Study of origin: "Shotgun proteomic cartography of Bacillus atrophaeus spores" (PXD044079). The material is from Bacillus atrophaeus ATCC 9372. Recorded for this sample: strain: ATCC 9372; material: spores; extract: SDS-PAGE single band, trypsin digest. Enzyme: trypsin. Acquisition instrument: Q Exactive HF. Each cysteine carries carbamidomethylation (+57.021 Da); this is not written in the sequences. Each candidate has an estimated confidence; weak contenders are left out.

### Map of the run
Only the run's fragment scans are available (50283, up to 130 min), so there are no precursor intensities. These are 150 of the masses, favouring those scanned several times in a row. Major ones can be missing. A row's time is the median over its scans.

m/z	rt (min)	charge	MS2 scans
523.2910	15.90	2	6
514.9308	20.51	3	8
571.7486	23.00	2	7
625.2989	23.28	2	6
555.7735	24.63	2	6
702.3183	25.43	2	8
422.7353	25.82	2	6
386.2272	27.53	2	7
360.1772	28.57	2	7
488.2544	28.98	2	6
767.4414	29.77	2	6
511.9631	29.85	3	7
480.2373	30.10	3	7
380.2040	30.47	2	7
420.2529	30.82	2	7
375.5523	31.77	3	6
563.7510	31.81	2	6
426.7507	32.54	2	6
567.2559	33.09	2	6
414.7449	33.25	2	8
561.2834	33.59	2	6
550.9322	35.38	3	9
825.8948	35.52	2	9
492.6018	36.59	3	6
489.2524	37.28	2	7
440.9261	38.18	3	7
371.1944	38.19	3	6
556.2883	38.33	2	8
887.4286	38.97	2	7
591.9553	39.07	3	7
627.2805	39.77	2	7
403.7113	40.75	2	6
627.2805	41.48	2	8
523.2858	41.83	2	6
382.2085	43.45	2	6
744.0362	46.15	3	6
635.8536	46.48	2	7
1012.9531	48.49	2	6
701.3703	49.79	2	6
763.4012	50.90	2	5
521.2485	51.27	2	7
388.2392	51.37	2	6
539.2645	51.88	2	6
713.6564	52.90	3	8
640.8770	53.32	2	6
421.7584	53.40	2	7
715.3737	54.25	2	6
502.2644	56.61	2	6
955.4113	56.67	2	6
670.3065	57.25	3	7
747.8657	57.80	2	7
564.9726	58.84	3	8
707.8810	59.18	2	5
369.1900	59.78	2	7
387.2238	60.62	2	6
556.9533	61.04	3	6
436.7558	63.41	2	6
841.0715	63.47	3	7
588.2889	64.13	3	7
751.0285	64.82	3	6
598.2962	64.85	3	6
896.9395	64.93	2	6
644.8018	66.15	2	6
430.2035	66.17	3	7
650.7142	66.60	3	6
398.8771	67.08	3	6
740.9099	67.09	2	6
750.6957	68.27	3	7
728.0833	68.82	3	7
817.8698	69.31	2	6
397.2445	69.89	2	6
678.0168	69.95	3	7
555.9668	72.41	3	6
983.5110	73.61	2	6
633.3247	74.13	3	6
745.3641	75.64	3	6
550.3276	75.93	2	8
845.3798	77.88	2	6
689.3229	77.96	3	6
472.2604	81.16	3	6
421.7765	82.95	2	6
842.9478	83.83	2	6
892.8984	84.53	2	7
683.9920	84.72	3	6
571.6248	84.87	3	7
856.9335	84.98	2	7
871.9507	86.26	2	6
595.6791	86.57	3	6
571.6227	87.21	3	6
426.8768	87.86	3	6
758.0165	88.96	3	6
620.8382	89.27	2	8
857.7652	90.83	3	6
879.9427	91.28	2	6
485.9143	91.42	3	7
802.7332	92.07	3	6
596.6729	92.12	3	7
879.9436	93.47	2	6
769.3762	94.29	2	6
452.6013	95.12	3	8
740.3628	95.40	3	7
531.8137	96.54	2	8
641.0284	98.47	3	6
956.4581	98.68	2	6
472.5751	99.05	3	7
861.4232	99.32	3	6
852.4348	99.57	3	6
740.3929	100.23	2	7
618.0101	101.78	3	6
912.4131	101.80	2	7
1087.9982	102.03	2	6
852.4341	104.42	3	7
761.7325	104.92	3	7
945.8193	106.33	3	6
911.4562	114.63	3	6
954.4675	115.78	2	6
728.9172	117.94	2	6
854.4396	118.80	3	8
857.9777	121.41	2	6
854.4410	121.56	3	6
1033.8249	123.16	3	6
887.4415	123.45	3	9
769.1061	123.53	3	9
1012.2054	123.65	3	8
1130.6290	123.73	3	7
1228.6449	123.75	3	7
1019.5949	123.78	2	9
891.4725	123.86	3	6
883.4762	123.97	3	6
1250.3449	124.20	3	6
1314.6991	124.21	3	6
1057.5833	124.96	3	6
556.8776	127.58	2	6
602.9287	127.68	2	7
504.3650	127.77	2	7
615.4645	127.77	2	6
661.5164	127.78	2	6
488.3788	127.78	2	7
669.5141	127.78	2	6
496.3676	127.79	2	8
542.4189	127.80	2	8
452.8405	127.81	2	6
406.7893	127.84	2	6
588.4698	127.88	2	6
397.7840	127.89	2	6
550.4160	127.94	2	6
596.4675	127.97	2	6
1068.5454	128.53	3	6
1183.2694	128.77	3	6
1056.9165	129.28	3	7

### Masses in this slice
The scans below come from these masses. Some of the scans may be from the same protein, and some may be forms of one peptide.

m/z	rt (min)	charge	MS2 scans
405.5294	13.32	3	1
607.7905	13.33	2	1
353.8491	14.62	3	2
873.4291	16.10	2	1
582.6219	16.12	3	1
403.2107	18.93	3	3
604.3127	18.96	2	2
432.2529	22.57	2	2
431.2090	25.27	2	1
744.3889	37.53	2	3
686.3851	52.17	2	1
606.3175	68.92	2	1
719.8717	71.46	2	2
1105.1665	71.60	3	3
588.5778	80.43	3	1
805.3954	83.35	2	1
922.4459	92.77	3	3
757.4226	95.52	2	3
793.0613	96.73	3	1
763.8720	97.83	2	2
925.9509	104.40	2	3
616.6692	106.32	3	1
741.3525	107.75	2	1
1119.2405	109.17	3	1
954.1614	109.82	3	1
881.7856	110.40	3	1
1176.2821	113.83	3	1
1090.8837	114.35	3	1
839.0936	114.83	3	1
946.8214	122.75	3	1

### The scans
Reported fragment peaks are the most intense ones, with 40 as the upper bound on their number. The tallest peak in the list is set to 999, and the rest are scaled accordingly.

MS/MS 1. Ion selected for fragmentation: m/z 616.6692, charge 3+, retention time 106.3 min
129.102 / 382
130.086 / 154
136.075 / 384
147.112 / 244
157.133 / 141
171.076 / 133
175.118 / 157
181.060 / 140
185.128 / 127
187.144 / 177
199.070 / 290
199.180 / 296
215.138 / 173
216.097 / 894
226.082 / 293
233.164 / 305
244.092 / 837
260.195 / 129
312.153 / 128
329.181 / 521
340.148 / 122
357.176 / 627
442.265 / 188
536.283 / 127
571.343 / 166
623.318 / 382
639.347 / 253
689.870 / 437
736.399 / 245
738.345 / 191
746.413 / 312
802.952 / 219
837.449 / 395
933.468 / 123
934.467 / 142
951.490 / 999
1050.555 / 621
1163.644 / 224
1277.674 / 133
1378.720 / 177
Interpreted peaks: 147.112: y1+; 536.283: y4+; 623.318: y5+; 736.399: y6+; 837.449: y7+; 951.490: y8+; 1050.555: y9+; 1163.644: y10+; 1277.674: y11+; 639.347: y11++; 1378.720: y12+; 689.870: y12++; 746.413: y13++; 802.952: y14++; 244.092: b2+; 357.176: b3+; 129.102: y1-H2O+; 130.086: y1-NH3+; 934.467: y8-NH3+; 226.082: b2-H2O+; 340.148: b3-NH3+; 216.097: a2+; 329.181: a3+; 187.144: internal IT-CO; 215.138: internal IT; 442.265: internal LITN
Proposed peptide: NELITNLVNTLSTCKK
Reliability: 99%
Alternative assignments: -

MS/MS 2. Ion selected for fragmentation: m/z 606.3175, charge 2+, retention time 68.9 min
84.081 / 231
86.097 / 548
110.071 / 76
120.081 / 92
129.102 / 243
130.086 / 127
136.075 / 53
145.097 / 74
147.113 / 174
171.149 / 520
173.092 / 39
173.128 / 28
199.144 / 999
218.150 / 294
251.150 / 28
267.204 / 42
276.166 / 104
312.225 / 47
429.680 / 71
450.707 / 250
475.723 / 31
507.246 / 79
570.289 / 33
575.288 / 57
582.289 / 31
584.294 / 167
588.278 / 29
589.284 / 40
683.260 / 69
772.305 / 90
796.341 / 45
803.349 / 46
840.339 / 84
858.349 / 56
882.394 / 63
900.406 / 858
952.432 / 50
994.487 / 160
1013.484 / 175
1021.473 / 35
Interpreted peaks: no assignments
Proposed peptide: no reliable match

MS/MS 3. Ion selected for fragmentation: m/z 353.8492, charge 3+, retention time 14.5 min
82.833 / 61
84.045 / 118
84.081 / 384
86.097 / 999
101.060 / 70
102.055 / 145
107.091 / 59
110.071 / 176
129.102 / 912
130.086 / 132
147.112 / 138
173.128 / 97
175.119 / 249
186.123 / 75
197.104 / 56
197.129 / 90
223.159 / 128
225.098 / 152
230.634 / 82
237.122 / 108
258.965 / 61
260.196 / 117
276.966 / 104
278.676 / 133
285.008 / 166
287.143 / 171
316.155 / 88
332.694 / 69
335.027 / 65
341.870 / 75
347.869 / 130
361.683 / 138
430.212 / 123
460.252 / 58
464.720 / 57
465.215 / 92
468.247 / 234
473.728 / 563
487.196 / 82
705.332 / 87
Interpreted peaks: 175.119: y1+; 230.634: y3++; 361.683: y5++; 430.212: y6++; 287.143: y6+++; 473.728: y7++; 316.155: y7+++; 705.332: y5-NH3+; 464.720: y7-H2O++; 465.215: y7-NH3++; 173.128: a2+; 487.196: internal SHFD; 84.045: imm E-H2O; 86.097: imm L/I; 102.055: imm E; 110.071: imm H
Proposed peptide: ISHFDRER
Reliability: 99%
Alternative assignments: -

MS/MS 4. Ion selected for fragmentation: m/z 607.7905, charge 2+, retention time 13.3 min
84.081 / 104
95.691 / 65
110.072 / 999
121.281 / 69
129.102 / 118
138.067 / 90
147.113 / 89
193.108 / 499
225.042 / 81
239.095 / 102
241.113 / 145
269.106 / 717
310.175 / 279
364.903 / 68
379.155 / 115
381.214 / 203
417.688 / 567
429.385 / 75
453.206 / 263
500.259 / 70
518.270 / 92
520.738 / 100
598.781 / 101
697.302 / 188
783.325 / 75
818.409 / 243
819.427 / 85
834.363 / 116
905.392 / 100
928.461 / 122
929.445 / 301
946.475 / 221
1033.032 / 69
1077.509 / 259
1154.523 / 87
Interpreted peaks: 147.113: y1+; 310.175: y2+; 381.214: y3+; 518.270: y4+; 818.409: y8+; 946.475: y9+; 1077.509: y10+; 269.106: b2+; 697.302: b7+; 834.363: b8+; 417.688: b8++; 905.392: b9+; 453.206: b9++; 129.102: y1-H2O+; 500.259: y4-H2O+; 928.461: y9-H2O+; 929.445: y9-NH3+; 379.155: b3-H2O+; 241.113: a2+; 598.781: prec-H2O++; 84.081: imm K-NH3; 110.072: imm H
Proposed peptide: HMQGSGVHAYK
Reliability: 99%
Alternative assignments: -

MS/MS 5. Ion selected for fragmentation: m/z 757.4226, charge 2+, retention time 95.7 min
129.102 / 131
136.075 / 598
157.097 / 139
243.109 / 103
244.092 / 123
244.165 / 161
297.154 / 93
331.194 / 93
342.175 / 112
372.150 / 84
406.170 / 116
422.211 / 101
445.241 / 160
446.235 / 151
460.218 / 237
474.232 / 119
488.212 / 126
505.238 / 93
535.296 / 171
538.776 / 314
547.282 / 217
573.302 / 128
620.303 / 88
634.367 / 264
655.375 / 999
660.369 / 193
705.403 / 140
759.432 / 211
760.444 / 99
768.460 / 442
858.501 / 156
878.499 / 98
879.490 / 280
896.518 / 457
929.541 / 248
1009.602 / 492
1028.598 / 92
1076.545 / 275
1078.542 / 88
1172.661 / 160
Interpreted peaks: 244.165: y2+; 331.194: y3+; 445.241: y4+; 655.375: y6+; 768.460: y7+; 896.518: y8+; 1009.602: y9+; 1172.661: y10+; 157.097: b2+; 342.175: b4+; 505.238: b5+; 878.499: y8-H2O+; 879.490: y8-NH3+; 488.212: b5-NH3+; 129.102: a2+; 243.109: internal GAN; 406.170: internal GANY; 136.075: imm Y
Proposed peptide: VGANYLQLPINSPK
Reliability: 99%
Alternative assignments: -
Probably co-isolated: HANVIVAGDQAYVAVVLTNGQK (3+, m/z 756.41): 422.211: b4+; 446.235: y4+; 535.296: b5+; 547.282: y5+; 634.367: b6+; 660.369: y6+; 705.403: b7+; 759.432: y7+; 858.501: y8+; 929.541: y9+; 1076.545: b11+

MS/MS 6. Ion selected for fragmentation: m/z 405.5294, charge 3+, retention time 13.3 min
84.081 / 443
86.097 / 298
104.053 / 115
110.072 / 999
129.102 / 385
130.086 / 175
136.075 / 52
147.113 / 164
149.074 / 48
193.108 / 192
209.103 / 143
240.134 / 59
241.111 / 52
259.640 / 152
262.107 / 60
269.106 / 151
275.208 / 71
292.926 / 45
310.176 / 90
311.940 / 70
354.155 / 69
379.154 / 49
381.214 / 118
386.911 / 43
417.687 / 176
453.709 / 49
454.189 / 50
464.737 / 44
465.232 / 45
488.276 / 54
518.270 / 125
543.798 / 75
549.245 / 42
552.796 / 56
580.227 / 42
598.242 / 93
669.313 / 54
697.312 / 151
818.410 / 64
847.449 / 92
Same neutral mass as scan 4, in a different charge state and at about the same time. The peaks in common include scan 4's b2+, b7+, b8++, y1+, y2+, y3+, y4+ and y8+.
Interpreted peaks: 147.113: y1+; 310.176: y2+; 381.214: y3+; 518.270: y4+; 259.640: y4++; 818.410: y8+; 269.106: b2+; 454.189: b4+; 598.242: b6+; 697.312: b7+; 417.687: b8++; 129.102: y1-H2O+; 130.086: y1-NH3+; 464.737: y9-H2O++; 465.232: y9-NH3++; 379.154: b3-H2O+; 262.107: b5-H2O++; 580.227: b6-H2O+; 241.111: a2+; 669.313: a7+; 209.103: internal HA; 84.081: imm K-NH3; 104.053: imm M; 110.072: imm H; 136.075: imm Y
Proposed peptide: HMQGSGVHAYK
Reliability: 99%
Alternative assignments: -

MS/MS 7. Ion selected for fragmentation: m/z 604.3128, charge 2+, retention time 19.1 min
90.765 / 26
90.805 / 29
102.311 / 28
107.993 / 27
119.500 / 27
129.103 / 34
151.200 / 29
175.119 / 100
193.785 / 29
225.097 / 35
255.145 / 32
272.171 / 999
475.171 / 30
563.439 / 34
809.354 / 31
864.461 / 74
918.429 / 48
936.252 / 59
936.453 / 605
Interpreted peaks: 175.119: y1+; 272.171: y2+; 225.097: b2+; 936.453: b8+; 255.145: y2-NH3+; 918.429: b8-H2O+
Proposed peptide: HSPETLRDPR
Reliability: 90%
Alternative assignments: -

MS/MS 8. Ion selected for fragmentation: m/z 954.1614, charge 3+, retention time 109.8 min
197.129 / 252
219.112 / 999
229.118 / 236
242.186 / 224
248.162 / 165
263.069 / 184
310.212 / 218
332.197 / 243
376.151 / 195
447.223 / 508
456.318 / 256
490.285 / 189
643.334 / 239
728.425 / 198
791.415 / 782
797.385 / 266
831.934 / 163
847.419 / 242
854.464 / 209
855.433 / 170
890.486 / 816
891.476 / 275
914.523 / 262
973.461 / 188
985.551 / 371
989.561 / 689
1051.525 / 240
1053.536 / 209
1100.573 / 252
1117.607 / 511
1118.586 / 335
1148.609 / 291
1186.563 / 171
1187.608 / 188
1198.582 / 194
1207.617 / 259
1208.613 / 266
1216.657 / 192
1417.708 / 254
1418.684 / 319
Interpreted peaks: 248.162: y2+; 490.285: y4+; 791.415: y7+; 890.486: y8+; 989.561: y9+; 1117.607: y10+; 1216.657: y11+; 1207.617: y22++; 219.112: b2+; 332.197: b3+; 447.223: b4+; 643.334: b6+; 1100.573: y10-NH3+; 197.129: internal PV; 229.118: internal LD; 242.186: internal LK; 263.069: internal DM[+15.9949]; 310.212: internal PVL
Proposed peptide: FALDPVLKPTGDQDM[+15.9949]VQVVSVDELTK
Reliability: 90%
Alternative assignments: -

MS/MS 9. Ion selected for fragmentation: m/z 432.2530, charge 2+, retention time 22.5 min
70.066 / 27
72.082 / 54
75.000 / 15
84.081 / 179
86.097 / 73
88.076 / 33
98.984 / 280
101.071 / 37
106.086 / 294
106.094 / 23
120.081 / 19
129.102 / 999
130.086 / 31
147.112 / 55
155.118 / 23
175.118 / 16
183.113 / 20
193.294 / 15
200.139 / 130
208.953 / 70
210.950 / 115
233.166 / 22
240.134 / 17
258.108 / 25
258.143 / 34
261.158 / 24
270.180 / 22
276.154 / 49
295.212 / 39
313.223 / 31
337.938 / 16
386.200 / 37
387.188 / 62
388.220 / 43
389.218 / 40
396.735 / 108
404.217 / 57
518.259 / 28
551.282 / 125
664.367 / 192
Interpreted peaks: 147.112: y1+; 276.154: y2+; 404.217: y3+; 551.282: y4+; 664.367: y5+; 396.735: y6++; 200.139: b2+; 313.223: b3+; 129.102: y1-H2O+; 130.086: y1-NH3+; 258.143: y2-H2O+; 386.200: y3-H2O+; 387.188: y3-NH3+; 388.220: y6-NH3++; 183.113: b2-NH3+; 295.212: b3-H2O+; 389.218: internal LFQ; 518.259: internal LFQE; 84.081: imm K-NH3; 86.097: imm L/I; 101.071: imm Q; 120.081: imm F
Proposed peptide: AKLFQEK
Reliability: 99%
Alternative assignments: -

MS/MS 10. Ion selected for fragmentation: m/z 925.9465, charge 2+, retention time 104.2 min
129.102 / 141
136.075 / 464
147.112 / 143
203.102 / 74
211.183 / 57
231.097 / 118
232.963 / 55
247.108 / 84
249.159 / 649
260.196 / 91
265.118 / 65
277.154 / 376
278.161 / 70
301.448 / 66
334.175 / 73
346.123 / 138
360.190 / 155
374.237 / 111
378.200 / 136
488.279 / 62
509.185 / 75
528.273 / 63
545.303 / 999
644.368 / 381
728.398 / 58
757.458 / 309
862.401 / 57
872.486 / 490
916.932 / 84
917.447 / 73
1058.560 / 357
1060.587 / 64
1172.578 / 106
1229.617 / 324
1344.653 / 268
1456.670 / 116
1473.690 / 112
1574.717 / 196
Interpreted peaks: 147.112: y1+; 260.196: y2+; 374.237: y3+; 488.279: y4+; 545.303: y5+; 644.368: y6+; 757.458: y7+; 872.486: y8+; 1058.560: y9+; 1229.617: y11+; 1344.653: y12+; 1473.690: y13+; 1574.717: y14+; 277.154: b2+; 378.200: b3+; 129.102: y1-H2O+; 528.273: y5-NH3+; 1456.670: y13-NH3+; 360.190: b3-H2O+; 249.159: a2+; 916.932: prec-H2O++; 917.447: prec-NH3++; 203.102: internal TE-CO; 231.097: internal TE; 247.108: internal YT-H2O; 265.118: internal YT; 346.123: internal TED; 509.185: internal YTED; 136.075: imm Y
Proposed peptide: LYTEDGNWDLVGNNLK
Reliability: 99%
Alternative assignments: -

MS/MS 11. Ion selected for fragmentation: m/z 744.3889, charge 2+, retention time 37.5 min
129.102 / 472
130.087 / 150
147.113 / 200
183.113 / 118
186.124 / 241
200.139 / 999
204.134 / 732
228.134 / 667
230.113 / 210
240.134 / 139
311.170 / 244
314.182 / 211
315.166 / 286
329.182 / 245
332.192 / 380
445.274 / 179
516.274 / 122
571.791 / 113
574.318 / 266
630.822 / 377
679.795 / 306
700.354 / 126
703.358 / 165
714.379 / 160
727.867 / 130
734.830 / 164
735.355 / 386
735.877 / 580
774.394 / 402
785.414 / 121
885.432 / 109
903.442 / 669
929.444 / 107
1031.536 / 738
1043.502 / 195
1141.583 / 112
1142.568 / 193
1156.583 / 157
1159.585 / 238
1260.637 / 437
Interpreted peaks: 147.113: y1+; 204.134: y2+; 332.192: y3+; 445.274: y4+; 574.318: y5+; 703.358: y6+; 774.394: y7+; 903.442: y8+; 1031.536: y9+; 516.274: y9++; 1159.585: y10+; 1260.637: y11+; 630.822: y11++; 228.134: b2+; 329.182: b3+; 714.379: b6+; 785.414: b7+; 1043.502: b9+; 1156.583: b10+; 129.102: y1-H2O+; 130.087: y1-NH3+; 186.124: y2-H2O+; 314.182: y3-H2O+; 315.166: y3-NH3+; 885.432: y8-H2O+; 1141.583: y10-H2O+; 1142.568: y10-NH3+; 571.791: y10-NH3++; 311.170: b3-H2O+; 200.139: a2+; 735.877: prec-NH3++; 230.113: internal TQ
Proposed peptide: NLTQKEAEEIQGK
Reliability: 99%
Alternative assignments: -

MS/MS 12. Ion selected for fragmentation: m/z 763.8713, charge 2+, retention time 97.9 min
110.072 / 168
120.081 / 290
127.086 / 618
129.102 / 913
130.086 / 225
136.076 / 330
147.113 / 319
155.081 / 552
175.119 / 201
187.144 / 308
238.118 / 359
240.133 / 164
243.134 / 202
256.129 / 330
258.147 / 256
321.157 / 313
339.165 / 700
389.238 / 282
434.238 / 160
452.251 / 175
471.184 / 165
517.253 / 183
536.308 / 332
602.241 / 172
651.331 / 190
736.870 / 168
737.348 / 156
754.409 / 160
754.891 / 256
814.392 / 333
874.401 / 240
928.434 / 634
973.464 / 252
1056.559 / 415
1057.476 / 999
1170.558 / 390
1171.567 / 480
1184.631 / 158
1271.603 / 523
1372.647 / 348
Interpreted peaks: 147.113: y1+; 389.238: y3+; 536.308: y4+; 651.331: y5+; 814.392: y6+; 928.434: y7+; 1057.476: y8+; 1170.558: y9+; 1271.603: y10+; 1372.647: y11+; 155.081: b2+; 256.129: b3+; 129.102: y1-H2O+; 130.086: y1-NH3+; 258.147: y2-H2O+; 238.118: b3-H2O+; 339.165: b4-H2O+; 452.251: b5-H2O+; 127.086: a2+; 243.134: internal LE; 120.081: imm F; 136.076: imm Y; 1171.567: y9+ 13C
Proposed peptide: GPTTLENYDFLEK
Reliability: 99%
Alternative assignments: -

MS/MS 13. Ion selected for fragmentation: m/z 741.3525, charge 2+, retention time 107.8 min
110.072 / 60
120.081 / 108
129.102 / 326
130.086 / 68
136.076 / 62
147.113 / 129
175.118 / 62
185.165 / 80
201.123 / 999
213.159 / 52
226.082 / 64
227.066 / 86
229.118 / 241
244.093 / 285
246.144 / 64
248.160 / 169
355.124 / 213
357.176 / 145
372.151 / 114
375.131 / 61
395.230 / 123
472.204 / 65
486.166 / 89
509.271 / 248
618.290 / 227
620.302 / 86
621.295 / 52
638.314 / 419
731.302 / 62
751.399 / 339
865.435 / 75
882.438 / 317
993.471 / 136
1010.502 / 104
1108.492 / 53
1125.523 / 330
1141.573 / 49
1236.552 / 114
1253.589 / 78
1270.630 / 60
Interpreted peaks: 147.113: y1+; 248.160: y2+; 395.230: y3+; 509.271: y4+; 638.314: y5+; 751.399: y6+; 882.438: y7+; 1010.502: y8+; 1125.523: y9+; 1253.589: y10+; 229.118: b2+; 357.176: b3+; 472.204: b4+; 731.302: b6+; 129.102: y1-H2O+; 130.086: y1-NH3+; 620.302: y5-H2O+; 993.471: y8-NH3+; 1108.492: y9-NH3+; 1236.552: y10-NH3+; 618.290: y10-H2O++; 201.123: a2+; 244.093: internal QD; 372.151: internal QDQ; 375.131: internal DQM; 120.081: imm F
Proposed peptide: DIQDQMIENFTK
Reliability: 99%
Alternative assignments: -

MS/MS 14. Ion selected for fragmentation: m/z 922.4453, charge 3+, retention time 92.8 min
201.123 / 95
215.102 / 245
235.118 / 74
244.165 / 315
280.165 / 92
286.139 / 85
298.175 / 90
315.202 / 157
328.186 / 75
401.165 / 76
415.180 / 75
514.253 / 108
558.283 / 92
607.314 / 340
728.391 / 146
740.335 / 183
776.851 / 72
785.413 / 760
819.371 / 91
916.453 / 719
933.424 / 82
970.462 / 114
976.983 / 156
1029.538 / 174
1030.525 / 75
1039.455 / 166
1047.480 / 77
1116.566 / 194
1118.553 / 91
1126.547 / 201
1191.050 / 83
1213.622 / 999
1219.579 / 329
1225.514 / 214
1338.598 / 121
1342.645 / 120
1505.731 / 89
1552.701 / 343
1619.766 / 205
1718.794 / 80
Interpreted peaks: 244.165: y2+; 315.202: y3+; 558.283: y5+; 728.391: y7+; 785.413: y8+; 916.453: y9+; 1029.538: y10+; 1116.566: y11+; 1213.622: y12+; 607.314: y12++; 1342.645: y13+; 1505.731: y14+; 1619.766: y15+; 976.983: y18++; 1126.547: y21++; 1191.050: y22++; 1219.579: y23++; 215.102: b2+; 328.186: b3+; 514.253: b5+; 1047.480: b10+; 1552.701: b14+; 776.851: b14++; 298.175: y3-NH3+; 1718.794: b16-H2O+; 1039.455: b20-NH3++; 201.123: internal SI; 235.118: internal PH; 286.139: internal DIG; 415.180: internal DIGE; 740.335: internal PHVNYE
Proposed peptide: VDIGEGQNPHVNYEPSIMGGLNEAPK
Reliability: 99%
Alternative assignments: -

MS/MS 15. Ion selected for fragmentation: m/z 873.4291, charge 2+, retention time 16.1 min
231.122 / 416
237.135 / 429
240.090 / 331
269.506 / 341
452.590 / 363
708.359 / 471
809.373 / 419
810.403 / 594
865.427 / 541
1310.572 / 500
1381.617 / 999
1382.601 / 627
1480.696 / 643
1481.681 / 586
Interpreted peaks: 1310.572: y11+; 1381.617: y12+; 1480.696: y13+; 809.373: y14++
Proposed peptide: KHVATNQQGGQMQYR
Reliability: 90%
Alternative assignments: -

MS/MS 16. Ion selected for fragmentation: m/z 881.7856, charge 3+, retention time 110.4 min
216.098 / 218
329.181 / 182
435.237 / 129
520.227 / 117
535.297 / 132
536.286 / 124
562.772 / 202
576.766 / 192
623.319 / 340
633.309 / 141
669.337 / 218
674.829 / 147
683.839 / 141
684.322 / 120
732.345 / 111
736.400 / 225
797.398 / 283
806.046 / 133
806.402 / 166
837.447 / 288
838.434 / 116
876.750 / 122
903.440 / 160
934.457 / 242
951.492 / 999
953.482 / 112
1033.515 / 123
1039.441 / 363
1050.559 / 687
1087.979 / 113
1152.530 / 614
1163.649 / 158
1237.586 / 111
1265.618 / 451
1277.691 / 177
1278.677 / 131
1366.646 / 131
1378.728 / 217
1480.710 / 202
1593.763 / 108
Compared with scan 1, this peptide measures about 795.35 Da heavier. The peaks in common include that scan's y5+, y6+, y7+, y8+, y9+, y10+, y11+ and y12+. Shifted by that mass: scan 1's b2+ to 1039.441 (b8+ here), b3+ to 1152.530 (b9+ here).
Interpreted peaks: 435.237: y3+; 536.286: y4+; 623.319: y5+; 736.400: y6+; 837.447: y7+; 951.492: y8+; 1050.559: y9+; 1163.649: y10+; 1277.691: y11+; 1378.728: y12+; 1039.441: b8+; 520.227: b8++; 1152.530: b9+; 576.766: b9++; 1265.618: b10+; 633.309: b10++; 1366.646: b11+; 683.839: b11++; 1480.710: b12+; 1593.763: b13+; 797.398: b13++; 934.457: y8-NH3+; 1033.515: y9-NH3+; 674.829: b11-H2O++; 732.345: b12-NH3++; 838.434: b14-NH3++; 216.098: internal TN; 329.181: internal ITN
Proposed peptide: FSEFERNELITNLVNTLSTCKK
Reliability: 99%
Alternative assignments: -

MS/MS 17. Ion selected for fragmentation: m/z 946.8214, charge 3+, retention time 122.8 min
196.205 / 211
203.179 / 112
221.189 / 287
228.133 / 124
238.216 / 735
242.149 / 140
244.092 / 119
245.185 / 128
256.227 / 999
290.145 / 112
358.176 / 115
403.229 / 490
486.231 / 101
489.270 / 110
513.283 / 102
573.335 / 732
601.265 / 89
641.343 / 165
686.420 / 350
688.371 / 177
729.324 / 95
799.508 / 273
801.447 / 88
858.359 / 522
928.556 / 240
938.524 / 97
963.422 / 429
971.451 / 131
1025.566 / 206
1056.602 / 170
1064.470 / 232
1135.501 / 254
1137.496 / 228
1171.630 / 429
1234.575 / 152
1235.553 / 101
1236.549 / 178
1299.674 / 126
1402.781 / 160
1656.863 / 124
Interpreted peaks: no assignments
Proposed peptide: no peptide assigned

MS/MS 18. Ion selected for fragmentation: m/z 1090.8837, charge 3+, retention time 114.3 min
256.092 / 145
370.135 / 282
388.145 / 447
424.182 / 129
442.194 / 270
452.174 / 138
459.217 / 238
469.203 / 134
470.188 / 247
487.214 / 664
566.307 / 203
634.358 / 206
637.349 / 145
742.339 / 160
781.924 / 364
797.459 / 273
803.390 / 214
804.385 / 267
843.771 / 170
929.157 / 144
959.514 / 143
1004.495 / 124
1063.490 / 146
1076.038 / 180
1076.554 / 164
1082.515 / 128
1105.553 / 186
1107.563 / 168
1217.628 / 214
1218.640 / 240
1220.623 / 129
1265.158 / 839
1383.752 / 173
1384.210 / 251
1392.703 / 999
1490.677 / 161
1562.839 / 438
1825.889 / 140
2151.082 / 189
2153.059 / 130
Interpreted peaks: 797.459: y7+; 1825.889: y15+; 2151.082: y18+; 1076.038: y18++; 1265.158: y22++; 1392.703: y25++; 388.145: b4+; 487.214: b5+; 742.339: b8+; 1217.628: b13+; 1384.210: y25-NH3++; 256.092: b3-H2O+; 370.135: b4-H2O+; 469.203: b5-H2O+; 470.188: b5-NH3+; 459.217: a5+; 1218.640: b13+ 13C
Proposed peptide: DGTNVPGTPPLAPLDHYEQEVKDGFLYLGK
Reliability: 60%
Alternative assignments: -

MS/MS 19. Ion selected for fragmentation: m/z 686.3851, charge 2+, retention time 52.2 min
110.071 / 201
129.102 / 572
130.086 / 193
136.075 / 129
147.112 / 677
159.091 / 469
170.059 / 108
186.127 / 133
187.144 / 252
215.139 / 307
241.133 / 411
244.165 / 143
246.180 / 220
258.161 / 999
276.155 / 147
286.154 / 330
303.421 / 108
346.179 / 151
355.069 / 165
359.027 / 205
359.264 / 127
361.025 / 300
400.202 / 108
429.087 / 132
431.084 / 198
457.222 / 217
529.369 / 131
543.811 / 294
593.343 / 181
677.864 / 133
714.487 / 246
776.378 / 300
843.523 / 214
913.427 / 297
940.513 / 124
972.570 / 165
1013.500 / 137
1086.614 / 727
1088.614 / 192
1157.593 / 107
Interpreted peaks: 147.112: y1+; 246.180: y2+; 359.264: y3+; 529.369: y5+; 714.487: y7+; 843.523: y8+; 972.570: y9+; 1086.614: y10+; 543.811: y10++; 593.343: y11++; 286.154: b2+; 1013.500: b9+; 129.102: y1-H2O+; 130.086: y1-NH3+; 258.161: a2+; 677.864: prec-NH3++; 159.091: imm W
Proposed peptide: WVNEEGKAVLVK
Reliability: 99%
Alternative assignments: -

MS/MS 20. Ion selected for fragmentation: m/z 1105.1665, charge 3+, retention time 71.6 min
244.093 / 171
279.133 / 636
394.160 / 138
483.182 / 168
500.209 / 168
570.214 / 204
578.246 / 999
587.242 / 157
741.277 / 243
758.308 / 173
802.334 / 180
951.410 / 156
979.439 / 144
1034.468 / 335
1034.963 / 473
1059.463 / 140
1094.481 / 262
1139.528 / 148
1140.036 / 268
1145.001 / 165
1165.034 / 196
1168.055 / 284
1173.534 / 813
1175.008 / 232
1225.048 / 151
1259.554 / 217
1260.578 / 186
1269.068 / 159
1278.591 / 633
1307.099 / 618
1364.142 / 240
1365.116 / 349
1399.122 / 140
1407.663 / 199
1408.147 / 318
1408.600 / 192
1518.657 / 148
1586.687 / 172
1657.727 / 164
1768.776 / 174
Interpreted peaks: 279.133: y2+; 394.160: y3+; 578.246: y5+; 802.334: y7+; 1059.463: y9+; 1259.554: y11+; 1586.687: y14+; 1657.727: y15+; 979.439: y18++; 1094.481: y20++; 1145.001: y21++; 1173.534: y22++; 1278.591: y24++; 1307.099: y25++; 1364.142: y26++; 1407.663: y27++; 500.209: b5+; 587.242: b6+; 758.308: b8+; 1768.776: y16-NH3+; 1034.963: y19-H2O++; 1165.034: y22-NH3++; 1399.122: y27-NH3++; 483.182: b5-NH3+; 570.214: b6-NH3+; 741.277: b8-NH3+; 951.410: b10-NH3+; 1408.147: b28-H2O++; 244.093: internal EN
Proposed peptide: AAENNSNGPIGTTETAQAAQQAEKESHPSDPY
Reliability: 99%
Alternative assignments: -

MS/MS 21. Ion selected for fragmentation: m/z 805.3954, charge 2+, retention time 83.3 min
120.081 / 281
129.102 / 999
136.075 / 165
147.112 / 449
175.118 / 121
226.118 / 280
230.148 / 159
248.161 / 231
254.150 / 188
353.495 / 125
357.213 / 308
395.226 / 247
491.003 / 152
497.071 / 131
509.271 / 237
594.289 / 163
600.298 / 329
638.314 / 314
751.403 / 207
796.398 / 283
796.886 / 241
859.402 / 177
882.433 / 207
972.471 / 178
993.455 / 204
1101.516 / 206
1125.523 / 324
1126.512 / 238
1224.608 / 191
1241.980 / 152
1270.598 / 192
Against scan 13, this peptide measures about 128.09 Da heavier. The peaks in common include scan 13's y1+, y2+, y3+, y4+, y5+, y6+, y7+ and y9+. Moved by the same mass: that scan's b2+ to 357.213 (b3+ here), b4+ to 600.298 (b5+ here), b6+ to 859.402 (b7+ here).
Interpreted peaks: 147.112: y1+; 248.161: y2+; 395.226: y3+; 509.271: y4+; 638.314: y5+; 751.403: y6+; 882.433: y7+; 1125.523: y9+; 357.213: b3+; 600.298: b5+; 859.402: b7+; 972.471: b8+; 1101.516: b9+; 129.102: y1-H2O+; 230.148: y2-H2O+; 993.455: y8-NH3+; 226.118: b2-H2O+; 796.398: prec-H2O++; 796.886: prec-NH3++; 120.081: imm F
Proposed peptide: KDIQDQMIENFTK
Reliability: 99%
Alternative assignments: -

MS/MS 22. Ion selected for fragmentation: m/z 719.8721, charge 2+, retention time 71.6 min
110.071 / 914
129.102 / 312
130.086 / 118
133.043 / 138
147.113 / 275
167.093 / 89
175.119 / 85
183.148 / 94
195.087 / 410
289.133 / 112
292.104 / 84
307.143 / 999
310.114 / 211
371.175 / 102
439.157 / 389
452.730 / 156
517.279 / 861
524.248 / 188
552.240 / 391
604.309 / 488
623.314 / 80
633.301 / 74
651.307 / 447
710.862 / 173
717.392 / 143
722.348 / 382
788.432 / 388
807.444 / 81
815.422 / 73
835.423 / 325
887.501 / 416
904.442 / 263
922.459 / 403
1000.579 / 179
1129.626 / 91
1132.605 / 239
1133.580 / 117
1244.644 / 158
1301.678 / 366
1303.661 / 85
Interpreted peaks: 147.113: y1+; 307.143: y2+; 517.279: y4+; 604.309: y5+; 717.392: y6+; 788.432: y7+; 887.501: y8+; 1000.579: y9+; 1129.626: y10+; 1244.644: y11+; 1301.678: y12+; 195.087: b2+; 310.114: b3+; 439.157: b4+; 552.240: b5+; 651.307: b6+; 722.348: b7+; 835.423: b8+; 922.459: b9+; 1132.605: b11+; 129.102: y1-H2O+; 130.086: y1-NH3+; 289.133: y2-H2O+; 292.104: b3-H2O+; 633.301: b6-H2O+; 904.442: b9-H2O+; 452.730: b9-H2O++; 167.093: a2+; 524.248: a5+; 623.314: a6+; 710.862: prec-H2O++; 371.175: internal PIC; 110.071: imm H; 133.043: imm C(cam)
Proposed peptide: HGDEIVALSPICK
Reliability: 99%
Alternative assignments: -

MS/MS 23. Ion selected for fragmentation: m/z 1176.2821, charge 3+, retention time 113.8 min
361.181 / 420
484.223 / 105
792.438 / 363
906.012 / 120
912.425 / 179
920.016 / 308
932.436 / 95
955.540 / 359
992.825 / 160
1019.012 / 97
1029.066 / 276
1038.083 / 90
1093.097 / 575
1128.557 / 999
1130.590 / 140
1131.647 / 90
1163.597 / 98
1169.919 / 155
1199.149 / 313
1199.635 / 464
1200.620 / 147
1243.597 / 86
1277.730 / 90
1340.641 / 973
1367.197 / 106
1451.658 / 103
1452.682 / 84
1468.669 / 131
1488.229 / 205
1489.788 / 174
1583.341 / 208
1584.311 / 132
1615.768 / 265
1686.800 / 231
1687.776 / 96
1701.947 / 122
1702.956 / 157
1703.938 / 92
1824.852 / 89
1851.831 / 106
Interpreted peaks: 361.181: y3+; 932.436: y8+; 1128.557: y10+; 1243.597: y11+; 1340.641: y12+; 1615.768: y14+; 1686.800: y15+; 912.425: y16++; 1367.197: y24++; 792.438: b6+; 1277.730: b10+; 1701.947: b14+; 920.016: b15++; 955.540: b16++; 1029.066: b17++; 1093.097: b18++; 1199.149: b20++; 1451.658: y13-NH3+; 1169.919: prec-NH3+++; 1702.956: b14+ 13C
Proposed peptide: IFFIRDPLKFPDLVHAFQPDPVTNIQDGER at M+2
Reliability: 90%
Alternative assignments: -

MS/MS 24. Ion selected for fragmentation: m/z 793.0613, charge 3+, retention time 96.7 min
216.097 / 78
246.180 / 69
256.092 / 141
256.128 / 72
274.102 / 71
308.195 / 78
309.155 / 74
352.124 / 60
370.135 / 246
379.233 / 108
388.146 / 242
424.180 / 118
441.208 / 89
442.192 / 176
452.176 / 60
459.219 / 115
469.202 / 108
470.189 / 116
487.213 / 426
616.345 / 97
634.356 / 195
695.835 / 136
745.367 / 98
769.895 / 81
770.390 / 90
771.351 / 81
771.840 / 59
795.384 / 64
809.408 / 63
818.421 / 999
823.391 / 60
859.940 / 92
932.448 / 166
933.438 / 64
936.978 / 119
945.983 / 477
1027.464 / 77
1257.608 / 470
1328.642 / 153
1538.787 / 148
Interpreted peaks: 246.180: y2+; 795.384: y6+; 932.448: y7+; 1257.608: y10+; 1328.642: y11+; 1538.787: y13+; 769.895: y13++; 818.421: y14++; 945.983: y17++; 274.102: b3+; 388.146: b4+; 487.213: b5+; 809.408: y14-H2O++; 859.940: y15-H2O++; 936.978: y17-H2O++; 256.092: b3-H2O+; 370.135: b4-H2O+; 469.202: b5-H2O+; 470.189: b5-NH3+; 459.219: a5+; 216.097: internal TN; 256.128: internal PGT; 308.195: internal PPL; 379.233: internal PPLA
Proposed peptide: DGTNVPGTPPLAPLDHYEQEVK
Reliability: 90%
Alternative assignments: -

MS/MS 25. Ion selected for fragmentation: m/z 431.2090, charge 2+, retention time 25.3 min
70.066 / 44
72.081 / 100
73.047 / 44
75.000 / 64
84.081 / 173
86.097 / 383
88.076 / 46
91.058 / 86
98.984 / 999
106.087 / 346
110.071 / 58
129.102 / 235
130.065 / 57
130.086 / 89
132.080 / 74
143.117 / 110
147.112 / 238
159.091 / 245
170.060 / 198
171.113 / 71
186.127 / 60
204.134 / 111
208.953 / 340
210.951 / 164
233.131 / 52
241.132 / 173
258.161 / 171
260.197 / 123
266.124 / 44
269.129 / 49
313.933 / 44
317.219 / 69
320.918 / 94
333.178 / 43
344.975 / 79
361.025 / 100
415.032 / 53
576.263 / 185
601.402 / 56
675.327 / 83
Relative to scan 19, this peptide measures about 510.35 Da lighter. Recurring here: scan 19's y1+. Moved by the same mass: scan 19's y7+ to 204.134 (y2+ here), y8+ to 333.178 (y3+ here), y10+ to 576.263 (y5+ here).
Interpreted peaks: 147.112: y1+; 204.134: y2+; 333.178: y3+; 576.263: y5+; 675.327: y6+; 129.102: y1-H2O+; 130.086: y1-NH3+; 258.161: a2+; 72.081: imm V; 84.081: imm K-NH3; 159.091: imm W
Proposed peptide: WVNEEGK
Reliability: 99%
Alternative assignments: -

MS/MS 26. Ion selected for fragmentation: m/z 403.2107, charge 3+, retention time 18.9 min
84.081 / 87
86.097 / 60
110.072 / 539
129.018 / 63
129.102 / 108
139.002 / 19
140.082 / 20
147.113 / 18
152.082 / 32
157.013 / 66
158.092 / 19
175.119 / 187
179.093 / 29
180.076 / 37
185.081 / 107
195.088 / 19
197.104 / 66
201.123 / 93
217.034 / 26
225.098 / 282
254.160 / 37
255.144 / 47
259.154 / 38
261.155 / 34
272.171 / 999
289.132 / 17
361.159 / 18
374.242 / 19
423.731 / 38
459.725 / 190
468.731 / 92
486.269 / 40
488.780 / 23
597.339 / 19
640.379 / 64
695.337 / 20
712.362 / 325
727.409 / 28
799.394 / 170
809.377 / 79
The same neutral mass as scan 7, in a different charge state and at about the same time. The peaks in common include scan 7's b2+, y1+ and y2+.
Interpreted peaks: 175.119: y1+; 272.171: y2+; 225.098: b2+; 468.731: b8++; 158.092: y1-NH3+; 254.160: y2-H2O+; 255.144: y2-NH3+; 459.725: b8-H2O++; 197.104: a2+; 486.269: internal TLRD; 597.339: internal PETLR; 712.362: internal PETLRD; 86.097: imm L/I; 110.072: imm H
Proposed peptide: HSPETLRDPR
Reliability: 90%
Alternative assignments: -

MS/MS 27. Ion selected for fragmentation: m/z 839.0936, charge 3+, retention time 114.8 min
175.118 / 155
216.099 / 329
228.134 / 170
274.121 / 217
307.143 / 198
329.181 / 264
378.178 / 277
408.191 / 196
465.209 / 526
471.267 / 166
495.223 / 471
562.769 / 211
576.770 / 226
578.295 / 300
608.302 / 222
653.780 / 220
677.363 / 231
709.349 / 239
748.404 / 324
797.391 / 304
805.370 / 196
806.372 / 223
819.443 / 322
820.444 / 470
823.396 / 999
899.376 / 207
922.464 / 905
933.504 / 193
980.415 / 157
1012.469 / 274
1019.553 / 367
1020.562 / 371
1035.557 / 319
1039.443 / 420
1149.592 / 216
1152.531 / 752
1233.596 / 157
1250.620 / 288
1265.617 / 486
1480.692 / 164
Relative to scan 16, the neutral mass is about 128.08 Da lighter. Shared peaks include scan 16's b8+, b9+, b9++, b10+, b12+ and b13++. Shifted by that mass: that scan's y9+ to 922.464 (y8+ here), y10+ to 1035.557 (y9+ here), y11+ to 1149.592 (y10+ here).
Interpreted peaks: 307.143: y2+; 408.191: y3+; 495.223: y4+; 608.302: y5+; 709.349: y6+; 823.396: y7+; 922.464: y8+; 1035.557: y9+; 1149.592: y10+; 1250.620: y11+; 1039.443: b8+; 1152.531: b9+; 576.770: b9++; 1265.617: b10+; 1480.692: b12+; 797.391: b13++; 806.372: y7-NH3+; 1233.596: y11-NH3+; 216.099: internal TN; 228.134: internal NL; 329.181: internal ITN
Proposed peptide: FSEFERNELITNLVNTLSTCK
Reliability: 90%
Alternative assignments: -

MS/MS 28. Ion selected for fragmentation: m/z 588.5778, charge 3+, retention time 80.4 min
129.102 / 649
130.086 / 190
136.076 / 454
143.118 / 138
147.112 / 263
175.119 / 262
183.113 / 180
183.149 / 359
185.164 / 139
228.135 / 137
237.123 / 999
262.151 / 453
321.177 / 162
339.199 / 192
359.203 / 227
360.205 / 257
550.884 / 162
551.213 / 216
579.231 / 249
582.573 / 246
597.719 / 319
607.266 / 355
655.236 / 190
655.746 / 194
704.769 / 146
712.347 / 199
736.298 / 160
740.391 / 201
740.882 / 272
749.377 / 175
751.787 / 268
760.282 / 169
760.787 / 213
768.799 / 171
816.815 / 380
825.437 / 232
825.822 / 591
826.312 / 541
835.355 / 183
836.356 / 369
Interpreted peaks: 175.119: y1+; 262.151: y2+; 607.266: y5+; 597.719: y9++; 655.236: y10++; 704.769: y11++; 768.799: y12++; 825.822: y13++; 550.884: y13+++; 228.135: b2+; 760.282: y12-NH3++; 816.815: y13-H2O++; 582.573: prec-H2O+++; 136.076: imm Y; 760.787: y12-NH3++ 13C
Proposed peptide: INQVDAWYESEESR plus a calcium ion in place of two protons (+37.947 Da), site not determined
Reliability: 90%
Alternative assignments: -

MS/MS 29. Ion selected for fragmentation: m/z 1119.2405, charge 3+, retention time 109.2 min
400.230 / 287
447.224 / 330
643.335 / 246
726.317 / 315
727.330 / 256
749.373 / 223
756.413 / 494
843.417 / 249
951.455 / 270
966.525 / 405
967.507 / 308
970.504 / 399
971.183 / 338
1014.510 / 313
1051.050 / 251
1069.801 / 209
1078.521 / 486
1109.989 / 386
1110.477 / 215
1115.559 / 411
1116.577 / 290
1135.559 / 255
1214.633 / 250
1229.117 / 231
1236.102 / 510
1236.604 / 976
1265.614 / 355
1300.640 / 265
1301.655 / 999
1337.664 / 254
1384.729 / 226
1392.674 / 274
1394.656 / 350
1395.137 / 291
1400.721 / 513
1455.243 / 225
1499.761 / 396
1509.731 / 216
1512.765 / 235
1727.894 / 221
Relative to scan 8, the neutral mass is about 495.24 Da heavier. The peaks in common include scan 8's b4+ and b6+. Shifted by that mass, divided by the ion's charge: scan 8's y22++ to 1455.243 (y26++ here).
Interpreted peaks: 400.230: y3+; 1115.559: y9+; 1214.633: y10+; 1301.655: y11+; 1400.721: y12+; 1236.604: y22++; 1300.640: y23++; 1455.243: y26++; 1512.765: y27++; 447.224: b4+; 643.335: b6+; 749.373: b14++; 1727.894: b16+
Proposed peptide: FALDPVLKPTGDQDMVQ[+0.9840]VVSVDELTKEPQR
Reliability: 70%
Alternative assignments: FALDPVLKPTGDQ[+0.9840]DMVQVVSVDELTKEPQR (confidence 10%)
The site of the modification is ambiguous.

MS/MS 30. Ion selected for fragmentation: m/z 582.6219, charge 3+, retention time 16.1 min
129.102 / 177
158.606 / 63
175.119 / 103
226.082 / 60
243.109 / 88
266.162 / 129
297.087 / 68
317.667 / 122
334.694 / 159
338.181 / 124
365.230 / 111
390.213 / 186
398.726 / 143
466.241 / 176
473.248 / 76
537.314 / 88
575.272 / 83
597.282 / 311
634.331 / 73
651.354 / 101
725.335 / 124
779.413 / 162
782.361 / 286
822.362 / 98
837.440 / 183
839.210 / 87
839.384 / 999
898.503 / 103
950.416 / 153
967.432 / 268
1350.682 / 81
Interpreted peaks: 175.119: y1+; 338.181: y2+; 466.241: y3+; 597.282: y4+; 725.335: y5+; 782.361: y6+; 839.384: y7+; 967.432: y8+; 266.162: b2+; 365.230: b3+; 537.314: b5+; 651.354: b6+; 779.413: b7+; 390.213: b7++; 822.362: y7-NH3+; 950.416: y8-NH3+; 634.331: b6-NH3+; 317.667: b6-NH3++; 243.109: internal NQ
Proposed peptide: KHVATNQQGGQMQYR
Reliability: 99%
Alternative assignments: -

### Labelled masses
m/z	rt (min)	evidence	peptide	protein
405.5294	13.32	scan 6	HMQGSGVHAYK	Catalase (A0ABM5M2Q5)
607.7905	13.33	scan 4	HMQGSGVHAYK	Catalase (A0ABM5M2Q5)
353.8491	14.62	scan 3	ISHFDRER	Catalase (A0ABM5M2Q5)
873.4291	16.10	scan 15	KHVATNQQGGQMQYR	Catalase (A0ABM5M2Q5)
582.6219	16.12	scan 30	KHVATNQQGGQMQYR	Catalase (A0ABM5M2Q5)
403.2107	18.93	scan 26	HSPETLRDPR	Catalase (A0ABM5M2Q5)
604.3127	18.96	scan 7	HSPETLRDPR	Catalase (A0ABM5M2Q5)
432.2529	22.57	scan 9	AKLFQEK	Catalase (A0ABM5M2Q5)
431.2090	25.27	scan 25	WVNEEGK	Catalase (A0ABM5M2Q5)
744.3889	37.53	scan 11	NLTQKEAEEIQGK	Catalase (A0ABM5M2Q5)
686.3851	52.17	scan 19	WVNEEGKAVLVK	Catalase (A0ABM5M2Q5)
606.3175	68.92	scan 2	no label	-
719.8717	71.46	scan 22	HGDEIVALSPICK	Menaquinol:cytochrome c oxidoreductase (Iron-sulfur subunit) (A0ABM5LY30)
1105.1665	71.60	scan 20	AAENNSNGPIGTTETAQAAQQAEKESHPSDPY	Catalase (A0ABM5M2Q5)
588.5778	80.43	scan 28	INQVDAWYESEESR with a calcium ion in place of two protons (+37.947 Da) (unlocalised)	Menaquinol:cytochrome c oxidoreductase (Iron-sulfur subunit) (A0ABM5LY30)
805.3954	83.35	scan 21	KDIQDQMIENFTK	Catalase (A0ABM5M2Q5)
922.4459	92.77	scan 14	VDIGEGQNPHVNYEPSIMGGLNEAPK	Catalase (A0ABM5M2Q5)
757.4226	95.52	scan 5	VGANYLQLPINSPK	Catalase (A0ABM5M2Q5)
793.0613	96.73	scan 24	DGTNVPGTPPLAPLDHYEQEVK	Menaquinol:cytochrome c oxidoreductase (Iron-sulfur subunit) (A0ABM5LY30)
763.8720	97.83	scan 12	GPTTLENYDFLEK	Catalase (A0ABM5M2Q5)
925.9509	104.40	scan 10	LYTEDGNWDLVGNNLK	Catalase (A0ABM5M2Q5)
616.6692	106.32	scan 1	NELITNLVNTLSTCKK	Catalase (A0ABM5M2Q5)
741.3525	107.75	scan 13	DIQDQMIENFTK	Catalase (A0ABM5M2Q5)
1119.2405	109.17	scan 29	FALDPVLKPTGDQDMVQ[+0.9840]VVSVDELTKEPQR (site uncertain)	Menaquinol:cytochrome c oxidoreductase (Iron-sulfur subunit) (A0ABM5LY30)
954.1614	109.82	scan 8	FALDPVLKPTGDQDM[+15.9949]VQVVSVDELTK	Menaquinol:cytochrome c oxidoreductase (Iron-sulfur subunit) (A0ABM5LY30)
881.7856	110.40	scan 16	FSEFERNELITNLVNTLSTCKK	Catalase (A0ABM5M2Q5)
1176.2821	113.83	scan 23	IFFIRDPLKFPDLVHAFQPDPVTNIQDGER at M+2	Catalase (A0ABM5M2Q5)
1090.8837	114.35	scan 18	DGTNVPGTPPLAPLDHYEQEVKDGFLYLGK (uncertain)	Menaquinol:cytochrome c oxidoreductase (Iron-sulfur subunit) (A0ABM5LY30), if the peptide is right
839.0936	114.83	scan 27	FSEFERNELITNLVNTLSTCK	Catalase (A0ABM5M2Q5)
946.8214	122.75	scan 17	no label	-

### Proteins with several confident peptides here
- Scans 1, 3, 4, 5, 6, 7, 9, 10, 11, 12, 13, 14, 15, 16, 19, 20, 21, 23, 25, 26, 27 and 30: 19 peptides of Catalase (BATR1942_17275, A0ABM5M2Q5). These scans cover residues 56-76, 110-116, 134-143, 149-194, 224-246, 257-269, 379-433, 467-500 and 516-547 of its 547 residues.
- Scans 8, 22, 24, 28 and 29: 5 peptides of Menaquinol:cytochrome c oxidoreductase (Iron-sulfur subunit) (BATR1942_09150, A0ABM5LY30). These scans cover residues 35-64, 69-82, 89-101 and 131-152 of its 167 residues. Scan 18 may belong here too.